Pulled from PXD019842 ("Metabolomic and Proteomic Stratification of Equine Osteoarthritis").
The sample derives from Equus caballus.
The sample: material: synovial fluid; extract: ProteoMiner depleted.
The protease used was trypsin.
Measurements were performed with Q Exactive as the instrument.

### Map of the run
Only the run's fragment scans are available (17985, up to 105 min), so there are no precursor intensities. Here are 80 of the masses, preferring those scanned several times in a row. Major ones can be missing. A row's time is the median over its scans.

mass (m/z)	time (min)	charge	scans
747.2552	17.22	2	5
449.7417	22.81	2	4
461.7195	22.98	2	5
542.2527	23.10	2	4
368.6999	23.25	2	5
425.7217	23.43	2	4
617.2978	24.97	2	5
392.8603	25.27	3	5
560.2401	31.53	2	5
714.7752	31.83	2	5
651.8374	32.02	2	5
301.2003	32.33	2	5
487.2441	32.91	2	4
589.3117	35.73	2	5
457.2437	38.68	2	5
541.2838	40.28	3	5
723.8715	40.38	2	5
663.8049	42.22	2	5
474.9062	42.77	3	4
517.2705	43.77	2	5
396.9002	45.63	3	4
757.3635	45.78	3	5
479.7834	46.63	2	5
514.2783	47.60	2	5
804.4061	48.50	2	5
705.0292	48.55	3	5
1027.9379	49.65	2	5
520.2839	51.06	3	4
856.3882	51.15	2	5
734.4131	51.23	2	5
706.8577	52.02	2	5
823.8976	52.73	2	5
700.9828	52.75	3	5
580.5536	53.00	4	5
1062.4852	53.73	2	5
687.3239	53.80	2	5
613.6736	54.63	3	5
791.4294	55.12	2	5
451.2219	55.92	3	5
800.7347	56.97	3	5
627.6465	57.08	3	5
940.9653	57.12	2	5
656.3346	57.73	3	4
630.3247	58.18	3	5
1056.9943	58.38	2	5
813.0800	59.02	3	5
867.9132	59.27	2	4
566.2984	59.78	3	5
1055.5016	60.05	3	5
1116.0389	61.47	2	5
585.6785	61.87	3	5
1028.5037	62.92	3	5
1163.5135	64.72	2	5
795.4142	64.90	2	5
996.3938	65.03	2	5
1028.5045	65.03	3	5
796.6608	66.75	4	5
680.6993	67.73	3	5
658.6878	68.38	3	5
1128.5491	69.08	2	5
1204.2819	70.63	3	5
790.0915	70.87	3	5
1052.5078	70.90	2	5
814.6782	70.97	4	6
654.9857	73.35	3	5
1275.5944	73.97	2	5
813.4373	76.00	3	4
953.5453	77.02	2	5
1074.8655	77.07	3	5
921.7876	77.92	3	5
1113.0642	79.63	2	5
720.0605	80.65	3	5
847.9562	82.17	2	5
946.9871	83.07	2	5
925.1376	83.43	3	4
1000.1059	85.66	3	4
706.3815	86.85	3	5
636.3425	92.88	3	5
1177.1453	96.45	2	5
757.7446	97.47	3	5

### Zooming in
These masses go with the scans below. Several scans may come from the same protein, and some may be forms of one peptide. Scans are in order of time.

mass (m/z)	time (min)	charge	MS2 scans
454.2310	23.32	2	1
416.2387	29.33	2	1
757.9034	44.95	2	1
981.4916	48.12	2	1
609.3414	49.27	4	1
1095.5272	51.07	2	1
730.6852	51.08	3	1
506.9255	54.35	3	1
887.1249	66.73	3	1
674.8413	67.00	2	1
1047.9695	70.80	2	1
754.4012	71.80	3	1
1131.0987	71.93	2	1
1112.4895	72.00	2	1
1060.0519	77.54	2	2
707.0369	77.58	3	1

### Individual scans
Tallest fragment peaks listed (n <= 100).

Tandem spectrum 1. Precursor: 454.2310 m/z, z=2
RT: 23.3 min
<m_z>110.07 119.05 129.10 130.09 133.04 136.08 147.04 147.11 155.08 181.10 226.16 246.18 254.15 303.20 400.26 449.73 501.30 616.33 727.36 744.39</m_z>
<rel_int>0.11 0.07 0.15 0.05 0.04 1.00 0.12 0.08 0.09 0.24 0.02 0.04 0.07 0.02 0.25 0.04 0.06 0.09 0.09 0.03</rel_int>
Possible sequences:
1. YQDTPGVK	99%
Fragment matches: 147.11 is y1, 246.18 is y2, 303.20 is y3, 400.26 is y4, 501.30 is y5, 616.33 is y6, 744.39 is y7, 129.10 is y1-H2O, 130.09 is y1-NH3, 727.36 is y7-NH3, 155.08 is PG internal, 254.15 is PGV internal, 136.08 is immonium Y

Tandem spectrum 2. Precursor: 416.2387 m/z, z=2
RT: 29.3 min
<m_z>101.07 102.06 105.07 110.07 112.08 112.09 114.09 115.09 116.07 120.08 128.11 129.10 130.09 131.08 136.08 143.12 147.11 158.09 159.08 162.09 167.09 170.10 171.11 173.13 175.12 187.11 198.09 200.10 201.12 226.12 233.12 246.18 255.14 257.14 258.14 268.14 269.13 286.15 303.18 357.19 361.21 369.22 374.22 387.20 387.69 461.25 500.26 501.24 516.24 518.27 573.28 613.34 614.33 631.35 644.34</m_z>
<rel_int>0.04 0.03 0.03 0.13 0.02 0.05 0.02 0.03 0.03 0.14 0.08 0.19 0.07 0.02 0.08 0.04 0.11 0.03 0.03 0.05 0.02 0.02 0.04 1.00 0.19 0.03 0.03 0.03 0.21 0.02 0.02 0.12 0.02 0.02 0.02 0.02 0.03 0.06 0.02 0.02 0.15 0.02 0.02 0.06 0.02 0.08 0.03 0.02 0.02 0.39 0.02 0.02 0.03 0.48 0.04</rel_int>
Possible sequences:
1. SILGSAQR	99%
Fragment matches: 175.12 is y1, 303.18 is y2, 374.22 is y3, 461.25 is y4, 518.27 is y5, 631.35 is y6, 201.12 is b2, 158.09 is y1-NH3, 286.15 is y2-NH3, 357.19 is y3-NH3, 500.26 is y5-H2O, 501.24 is y5-NH3, 613.34 is y6-H2O, 614.33 is y6-NH3, 173.13 is a2, 131.08 is SA-CO internal, 143.12 is LG-CO internal, 159.08 is SA internal, 171.11 is LG internal, 200.10 is AQ internal, 258.14 is LGS internal, 101.07 is immonium Q, 112.09 is immonium R-NH3

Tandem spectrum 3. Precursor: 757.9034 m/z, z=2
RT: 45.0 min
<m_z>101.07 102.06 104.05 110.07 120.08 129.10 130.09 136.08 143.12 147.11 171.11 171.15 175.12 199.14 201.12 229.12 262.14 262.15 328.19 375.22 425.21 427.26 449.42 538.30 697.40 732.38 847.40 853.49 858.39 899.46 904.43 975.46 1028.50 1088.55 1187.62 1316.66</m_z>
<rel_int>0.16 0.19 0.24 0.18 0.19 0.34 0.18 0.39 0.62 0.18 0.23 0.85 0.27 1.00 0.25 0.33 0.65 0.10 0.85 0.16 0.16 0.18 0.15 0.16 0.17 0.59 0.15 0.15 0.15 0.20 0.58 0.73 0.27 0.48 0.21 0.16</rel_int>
Possible sequences:
1. VVEVLAGDGHLYSR	99%
Fragment matches: 175.12 is y1, 262.15 is y2, 425.21 is y3, 538.30 is y4, 732.38 is y6, 847.40 is y7, 904.43 is y8, 975.46 is y9, 1088.55 is y10, 1187.62 is y11, 1316.66 is y12, 199.14 is b2, 328.19 is b3, 427.26 is b4, 171.15 is a2, 201.12 is VE-CO internal, 229.12 is VE internal, 102.06 is immonium E, 110.07 is immonium H, 136.08 is immonium Y

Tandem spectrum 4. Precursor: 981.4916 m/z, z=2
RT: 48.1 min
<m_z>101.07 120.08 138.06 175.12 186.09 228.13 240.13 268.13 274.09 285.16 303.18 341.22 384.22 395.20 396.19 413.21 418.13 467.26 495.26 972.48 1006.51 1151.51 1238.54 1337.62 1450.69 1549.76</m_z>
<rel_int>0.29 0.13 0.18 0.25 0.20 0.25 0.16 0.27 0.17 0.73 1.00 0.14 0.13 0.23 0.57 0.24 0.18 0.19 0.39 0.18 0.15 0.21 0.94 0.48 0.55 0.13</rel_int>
Possible sequences:
1. QGVQVLVSTC[+57.0215]NASSLDGAR	99%
Fragment matches: 175.12 is y1, 303.18 is y3, 1151.51 is y11, 1238.54 is y12, 1337.62 is y13, 1450.69 is y14, 1549.76 is y15, 186.09 is b2, 285.16 is b3, 413.21 is b4, 268.13 is b3-NH3, 395.20 is b4-H2O, 396.19 is b4-NH3, 495.26 is b5-NH3, 101.07 is a1, 972.48 is precursor-H2O^2, 228.13 is VQ internal, 341.22 is QVL internal, 384.22 is GVQV internal

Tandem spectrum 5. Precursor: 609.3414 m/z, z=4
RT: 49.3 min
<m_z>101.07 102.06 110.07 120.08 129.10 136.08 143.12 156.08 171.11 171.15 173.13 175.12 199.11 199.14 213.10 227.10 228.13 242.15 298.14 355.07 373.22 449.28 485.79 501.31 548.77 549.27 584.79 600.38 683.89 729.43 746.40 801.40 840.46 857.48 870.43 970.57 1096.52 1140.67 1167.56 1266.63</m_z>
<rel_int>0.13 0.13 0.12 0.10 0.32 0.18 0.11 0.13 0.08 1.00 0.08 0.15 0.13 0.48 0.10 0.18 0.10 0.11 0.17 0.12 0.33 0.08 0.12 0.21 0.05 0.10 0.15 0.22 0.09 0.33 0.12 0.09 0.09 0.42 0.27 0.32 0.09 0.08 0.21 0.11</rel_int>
Possible sequences:
1. VVVQVREEEPEAVLQEVKPTR	99%
Fragment matches: 175.12 is y1, 373.22 is y3, 501.31 is y4, 600.38 is y5, 729.43 is y6, 857.48 is y7, 970.57 is y8, 485.79 is y8^2, 1140.67 is y10, 683.89 is y12^2, 199.14 is b2, 840.46 is y7-NH3, 171.15 is a2, 143.12 is AV-CO internal, 171.11 is AV internal, 199.11 is PT internal, 227.10 is EP internal, 228.13 is VQ internal, 242.15 is LQ internal, 298.14 is PEA internal, 101.07 is immonium Q, 102.06 is immonium E

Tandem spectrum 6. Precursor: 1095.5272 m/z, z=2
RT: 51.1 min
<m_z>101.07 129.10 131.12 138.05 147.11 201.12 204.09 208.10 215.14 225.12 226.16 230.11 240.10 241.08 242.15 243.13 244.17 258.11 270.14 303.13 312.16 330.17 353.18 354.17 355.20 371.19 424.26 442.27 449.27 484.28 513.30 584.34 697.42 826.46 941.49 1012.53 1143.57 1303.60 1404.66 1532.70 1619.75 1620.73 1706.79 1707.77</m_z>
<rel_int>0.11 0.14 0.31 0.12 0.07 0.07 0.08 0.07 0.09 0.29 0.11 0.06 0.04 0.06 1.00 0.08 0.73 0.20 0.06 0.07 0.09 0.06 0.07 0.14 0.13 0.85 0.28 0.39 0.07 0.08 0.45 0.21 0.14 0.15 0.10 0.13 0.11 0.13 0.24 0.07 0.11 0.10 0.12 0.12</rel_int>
Possible sequences:
1. LQELSSQTC[+57.0215]MADELAAPTPK	99%
Fragment matches: 147.11 is y1, 244.17 is y2, 442.27 is y4, 513.30 is y5, 584.34 is y6, 697.42 is y7, 826.46 is y8, 941.49 is y9, 1012.53 is y10, 1143.57 is y11, 1303.60 is y12, 1404.66 is y13, 1532.70 is y14, 1619.75 is y15, 1706.79 is y16, 242.15 is b2, 371.19 is b3, 484.28 is b4, 129.10 is y1-H2O, 226.16 is y2-H2O, 424.26 is y4-H2O, 225.12 is b2-NH3, 353.18 is b3-H2O, 354.17 is b3-NH3, 201.12 is LS internal, 215.14 is EL-CO internal, 230.11 is QT internal, 240.10 is QE-H2O internal, 243.13 is EL internal, 258.11 is QE internal, 270.14 is APT internal, 303.13 is SSQ internal, 312.16 is ELS-H2O internal, 330.17 is ELS internal, 101.07 is immonium Q

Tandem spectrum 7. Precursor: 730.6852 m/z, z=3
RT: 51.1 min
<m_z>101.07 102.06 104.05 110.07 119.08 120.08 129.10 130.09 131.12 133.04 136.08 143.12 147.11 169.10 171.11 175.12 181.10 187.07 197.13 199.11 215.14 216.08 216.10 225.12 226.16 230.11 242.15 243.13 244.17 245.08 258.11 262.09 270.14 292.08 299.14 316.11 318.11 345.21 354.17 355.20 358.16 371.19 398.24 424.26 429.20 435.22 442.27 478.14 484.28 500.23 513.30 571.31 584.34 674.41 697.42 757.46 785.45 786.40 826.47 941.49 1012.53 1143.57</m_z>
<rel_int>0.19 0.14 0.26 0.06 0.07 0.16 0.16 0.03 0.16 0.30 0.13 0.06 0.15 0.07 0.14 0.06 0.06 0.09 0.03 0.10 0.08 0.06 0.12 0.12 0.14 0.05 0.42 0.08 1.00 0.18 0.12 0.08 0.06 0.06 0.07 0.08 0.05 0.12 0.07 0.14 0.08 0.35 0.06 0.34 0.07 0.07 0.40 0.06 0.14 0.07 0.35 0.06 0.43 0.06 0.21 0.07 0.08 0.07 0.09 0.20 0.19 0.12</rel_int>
The same neutral mass as scan 6, in a different charge state and at about the same time. Shared peaks include scan 6's y4, y5, y6, y7, y8, y9, y10 and y11.
Possible sequences:
1. LQELSSQTC[+57.0215]MADELAAPTPK	99%
Fragment matches: 147.11 is y1, 244.17 is y2, 345.21 is y3, 442.27 is y4, 513.30 is y5, 584.34 is y6, 697.42 is y7, 826.47 is y8, 941.49 is y9, 1012.53 is y10, 1143.57 is y11, 242.15 is b2, 371.19 is b3, 484.28 is b4, 571.31 is b5, 786.40 is b7, 129.10 is y1-H2O, 130.09 is y1-NH3, 226.16 is y2-H2O, 424.26 is y4-H2O, 225.12 is b2-NH3, 354.17 is b3-NH3, 169.10 is AP internal, 171.11 is PT-CO internal, 181.10 is PT-H2O internal, 187.07 is AD internal, 199.11 is PT internal, 215.14 is EL-CO internal, 216.10 is SQ internal, 230.11 is QT internal, 243.13 is EL internal, 245.08 is DE internal, 258.11 is QE internal, 262.09 is TC[+57.0215] internal, 270.14 is APT internal, 292.08 is C[+57.0215]M internal, 316.11 is ADE internal, 318.11 is MAD internal, 358.16 is DEL internal, 429.20 is ADEL internal, 478.14 is C[+57.0215]MAD internal, 101.07 is immonium Q, 102.06 is immonium E, 104.05 is immonium M, 133.04 is immonium C(cam)

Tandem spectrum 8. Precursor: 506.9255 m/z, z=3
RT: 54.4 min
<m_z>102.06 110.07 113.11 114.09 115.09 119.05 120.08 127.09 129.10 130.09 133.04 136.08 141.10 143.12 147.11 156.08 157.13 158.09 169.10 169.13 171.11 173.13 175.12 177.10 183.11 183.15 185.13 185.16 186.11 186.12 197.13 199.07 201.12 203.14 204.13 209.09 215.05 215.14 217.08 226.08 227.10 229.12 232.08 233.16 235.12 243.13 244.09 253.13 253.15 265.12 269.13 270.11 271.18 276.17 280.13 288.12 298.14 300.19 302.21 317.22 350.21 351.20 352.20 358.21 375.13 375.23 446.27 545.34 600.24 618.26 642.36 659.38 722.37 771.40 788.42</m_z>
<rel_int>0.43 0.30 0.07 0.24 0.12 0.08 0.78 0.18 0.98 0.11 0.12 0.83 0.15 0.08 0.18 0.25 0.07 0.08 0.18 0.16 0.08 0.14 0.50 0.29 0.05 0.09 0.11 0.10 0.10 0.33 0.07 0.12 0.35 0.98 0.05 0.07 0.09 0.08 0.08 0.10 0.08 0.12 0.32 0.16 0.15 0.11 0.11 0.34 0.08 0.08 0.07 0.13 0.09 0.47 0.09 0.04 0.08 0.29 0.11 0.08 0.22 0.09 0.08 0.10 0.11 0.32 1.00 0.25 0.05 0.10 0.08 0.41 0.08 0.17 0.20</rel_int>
Possible sequences:
1. AC[+57.0215]VDTALENVASLR	99%
Fragment matches: 175.12 is y1, 375.23 is y3, 446.27 is y4, 545.34 is y5, 659.38 is y6, 788.42 is y7, 232.08 is b2, 618.26 is b6, 158.09 is y1-NH3, 271.18 is y2-NH3, 358.21 is y3-NH3, 642.36 is y6-NH3, 771.40 is y7-NH3, 600.24 is b6-H2O, 270.11 is DTA-H2O internal, 288.12 is DTA internal, 375.13 is C[+57.0215]VD internal, 102.06 is immonium E, 133.04 is immonium C(cam)

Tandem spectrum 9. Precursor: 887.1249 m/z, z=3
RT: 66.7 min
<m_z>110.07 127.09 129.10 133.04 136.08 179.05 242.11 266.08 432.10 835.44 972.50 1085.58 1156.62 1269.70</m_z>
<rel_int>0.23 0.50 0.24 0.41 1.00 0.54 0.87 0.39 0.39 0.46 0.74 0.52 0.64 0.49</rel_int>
Possible sequences:
1. GPSITLDTAC[+57.0215]SSSLLALHNAYQAIR	90%
Fragment matches: 835.44 is y7, 972.50 is y8, 1085.58 is y9, 1156.62 is y10, 1269.70 is y11, 242.11 is b3, 127.09 is a2, 110.07 is immonium H, 133.04 is immonium C(cam), 136.08 is immonium Y

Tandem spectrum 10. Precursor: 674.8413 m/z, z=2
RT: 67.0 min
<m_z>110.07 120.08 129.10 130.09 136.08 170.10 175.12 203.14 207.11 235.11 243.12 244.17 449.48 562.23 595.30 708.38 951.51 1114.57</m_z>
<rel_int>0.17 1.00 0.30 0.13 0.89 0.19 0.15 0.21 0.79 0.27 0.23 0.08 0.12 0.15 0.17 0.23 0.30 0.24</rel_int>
Possible sequences:
1. SFYGSVLFLC[+57.0215]R	99%
Fragment matches: 175.12 is y1, 595.30 is y4, 708.38 is y5, 951.51 is y8, 1114.57 is y9, 235.11 is b2, 207.11 is a2, 120.08 is immonium F, 136.08 is immonium Y

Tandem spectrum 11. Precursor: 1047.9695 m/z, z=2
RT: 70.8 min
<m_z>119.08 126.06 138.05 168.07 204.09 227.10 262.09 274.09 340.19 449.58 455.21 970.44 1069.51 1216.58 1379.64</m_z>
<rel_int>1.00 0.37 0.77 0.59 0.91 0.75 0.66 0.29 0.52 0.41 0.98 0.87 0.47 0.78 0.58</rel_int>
Possible sequences:
1. TC[+57.0215]PELDYFVAFSSVSC[+57.0215]GR	90%
Fragment matches: 970.44 is y9, 1069.51 is y10, 1216.58 is y11, 1379.64 is y12, 262.09 is b2, 340.19 is PEL internal, 455.21 is PELD internal

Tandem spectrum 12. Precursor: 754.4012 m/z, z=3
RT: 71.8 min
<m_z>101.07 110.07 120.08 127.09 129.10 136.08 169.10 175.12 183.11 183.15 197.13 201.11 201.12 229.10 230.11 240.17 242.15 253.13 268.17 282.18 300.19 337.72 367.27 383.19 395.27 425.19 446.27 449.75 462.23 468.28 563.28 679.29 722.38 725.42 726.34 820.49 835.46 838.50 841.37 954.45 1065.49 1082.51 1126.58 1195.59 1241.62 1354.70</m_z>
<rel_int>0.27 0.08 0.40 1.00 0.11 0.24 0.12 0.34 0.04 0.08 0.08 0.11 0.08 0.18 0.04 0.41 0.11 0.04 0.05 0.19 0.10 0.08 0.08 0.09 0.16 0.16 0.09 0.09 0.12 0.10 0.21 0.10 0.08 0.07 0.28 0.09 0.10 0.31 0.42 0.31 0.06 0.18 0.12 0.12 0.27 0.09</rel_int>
Possible sequences:
1. IPALLTTQPMLQLDYTATDR	99%
Fragment matches: 175.12 is y1, 462.23 is y4, 563.28 is y5, 726.34 is y6, 841.37 is y7, 954.45 is y8, 1082.51 is y9, 1195.59 is y10, 282.18 is b3, 395.27 is b4, 838.50 is b8, 1065.49 is y9-NH3, 820.49 is b8-H2O, 183.15 is a2, 367.27 is a4, 101.07 is immonium Q, 136.08 is immonium Y

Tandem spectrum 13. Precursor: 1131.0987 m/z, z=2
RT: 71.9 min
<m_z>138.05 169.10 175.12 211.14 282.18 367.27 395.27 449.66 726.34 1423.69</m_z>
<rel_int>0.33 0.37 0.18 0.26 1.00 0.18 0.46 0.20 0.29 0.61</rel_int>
The same neutral mass as scan 12, in a different charge state and at about the same time. The peaks in common include that scan's b3, b4, y1 and y6.
Possible sequences:
1. IPALLTTQPMLQLDYTATDR	90%
Fragment matches: 175.12 is y1, 726.34 is y6, 1423.69 is y12, 211.14 is b2, 282.18 is b3, 395.27 is b4, 367.27 is a4, 169.10 is PA internal

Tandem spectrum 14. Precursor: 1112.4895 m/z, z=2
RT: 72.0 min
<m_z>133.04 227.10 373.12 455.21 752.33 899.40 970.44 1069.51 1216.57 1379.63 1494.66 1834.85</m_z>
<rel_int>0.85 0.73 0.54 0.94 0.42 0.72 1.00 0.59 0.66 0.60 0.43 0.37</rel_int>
Compared with scan 11, this peptide measures about 129.04 Da heavier. Recurring here: scan 11's y9, y10, y11 and y12.
Possible sequences:
1. ETC[+57.0215]PELDYFVAFSSVSC[+57.0215]GR	90%
Fragment matches: 752.33 is y7, 899.40 is y8, 970.44 is y9, 1069.51 is y10, 1216.57 is y11, 1379.63 is y12, 1494.66 is y13, 373.12 is b3-H2O, 227.10 is PE internal, 455.21 is PELD internal, 133.04 is immonium C(cam)

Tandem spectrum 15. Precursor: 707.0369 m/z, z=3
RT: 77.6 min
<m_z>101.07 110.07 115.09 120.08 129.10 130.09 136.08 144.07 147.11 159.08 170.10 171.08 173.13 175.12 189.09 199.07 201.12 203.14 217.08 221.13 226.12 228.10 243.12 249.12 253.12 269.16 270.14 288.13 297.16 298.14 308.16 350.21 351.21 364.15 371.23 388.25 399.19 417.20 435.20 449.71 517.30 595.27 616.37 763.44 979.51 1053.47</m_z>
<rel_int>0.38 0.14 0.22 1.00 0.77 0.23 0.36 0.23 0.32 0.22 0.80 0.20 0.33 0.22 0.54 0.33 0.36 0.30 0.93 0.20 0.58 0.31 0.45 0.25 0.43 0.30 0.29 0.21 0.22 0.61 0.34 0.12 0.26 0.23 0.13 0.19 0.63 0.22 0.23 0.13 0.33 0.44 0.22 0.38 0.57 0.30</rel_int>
Possible sequences:
1. DTVTISGPQAAVSEFVEQLK	90%
Fragment matches: 147.11 is y1, 388.25 is y3, 517.30 is y4, 616.37 is y5, 763.44 is y6, 979.51 is y8, 217.08 is b2, 417.20 is b4, 129.10 is y1-H2O, 130.09 is y1-NH3, 371.23 is y3-NH3, 199.07 is b2-H2O, 298.14 is b3-H2O, 399.19 is b4-H2O, 189.09 is a2, 173.13 is TV-CO internal, 201.12 is TV internal, 226.12 is PQ internal, 297.16 is PQA internal, 364.15 is SEF internal, 101.07 is immonium Q, 120.08 is immonium F

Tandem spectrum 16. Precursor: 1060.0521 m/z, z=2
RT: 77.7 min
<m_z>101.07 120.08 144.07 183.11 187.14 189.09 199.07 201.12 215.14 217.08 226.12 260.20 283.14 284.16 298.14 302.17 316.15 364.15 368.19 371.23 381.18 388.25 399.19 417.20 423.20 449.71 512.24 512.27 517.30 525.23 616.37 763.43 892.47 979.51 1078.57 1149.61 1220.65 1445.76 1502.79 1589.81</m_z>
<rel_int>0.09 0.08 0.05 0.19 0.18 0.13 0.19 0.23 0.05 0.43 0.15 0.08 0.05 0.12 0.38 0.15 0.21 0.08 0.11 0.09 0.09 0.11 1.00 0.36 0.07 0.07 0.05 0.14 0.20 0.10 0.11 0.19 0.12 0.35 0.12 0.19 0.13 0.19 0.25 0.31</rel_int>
Same neutral mass as scan 15, at another charge and at about the same time. Recurring here: that scan's b2, b4, y3, y4, y5, y6 and y8.
Possible sequences:
1. DTVTISGPQAAVSEFVEQLK	99%
Fragment matches: 260.20 is y2, 388.25 is y3, 517.30 is y4, 616.37 is y5, 763.43 is y6, 892.47 is y7, 979.51 is y8, 1078.57 is y9, 1149.61 is y10, 1220.65 is y11, 1445.76 is y13, 1502.79 is y14, 1589.81 is y15, 217.08 is b2, 316.15 is b3, 417.20 is b4, 371.23 is y3-NH3, 199.07 is b2-H2O, 298.14 is b3-H2O, 399.19 is b4-H2O, 512.27 is b5-H2O, 189.09 is a2, 183.11 is TV-H2O internal, 187.14 is TI-CO internal, 201.12 is TV internal, 215.14 is TI internal, 226.12 is PQ internal, 283.14 is GPQ internal, 284.16 is TVT-H2O internal, 302.17 is TVT internal, 364.15 is SEF internal, 368.19 is PQAA internal, 101.07 is immonium Q, 120.08 is immonium F

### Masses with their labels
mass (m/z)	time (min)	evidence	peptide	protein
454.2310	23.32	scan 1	YQDTPGVK	ACLY
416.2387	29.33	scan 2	SILGSAQR	FASN
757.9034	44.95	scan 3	VVEVLAGDGHLYSR	FASN
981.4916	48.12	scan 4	QGVQVLVSTC[+57.0215]NASSLDGAR	FASN
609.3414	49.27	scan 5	VVVQVREEEPEAVLQEVKPTR	FASN
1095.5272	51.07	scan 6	LQELSSQTC[+57.0215]MADELAAPTPK	FASN
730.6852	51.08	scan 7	LQELSSQTC[+57.0215]MADELAAPTPK	FASN
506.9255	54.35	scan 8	AC[+57.0215]VDTALENVASLR	FASN
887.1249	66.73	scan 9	GPSITLDTAC[+57.0215]SSSLLALHNAYQAIR	FASN
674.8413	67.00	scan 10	SFYGSVLFLC[+57.0215]R	FASN
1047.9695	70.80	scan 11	TC[+57.0215]PELDYFVAFSSVSC[+57.0215]GR	FASN
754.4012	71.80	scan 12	IPALLTTQPMLQLDYTATDR	FASN
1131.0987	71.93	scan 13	IPALLTTQPMLQLDYTATDR	FASN
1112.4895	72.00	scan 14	ETC[+57.0215]PELDYFVAFSSVSC[+57.0215]GR	FASN
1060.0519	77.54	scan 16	DTVTISGPQAAVSEFVEQLK	FASN
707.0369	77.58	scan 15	DTVTISGPQAAVSEFVEQLK	FASN

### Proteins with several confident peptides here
- Scans 2, 3, 4, 5, 6, 7, 8, 9, 10, 11, 12, 13, 14, 15 and 16: 12 peptides of Fatty acid synthase (FASN, F7DDN1). These scans cover residues 230-254, 725-744, 1119-1126, 1308-1321, 1324-1357, 1477-1487, 1934-1954, 2017-2035, 2090-2108 and 2270-2289 of its 2594 residues.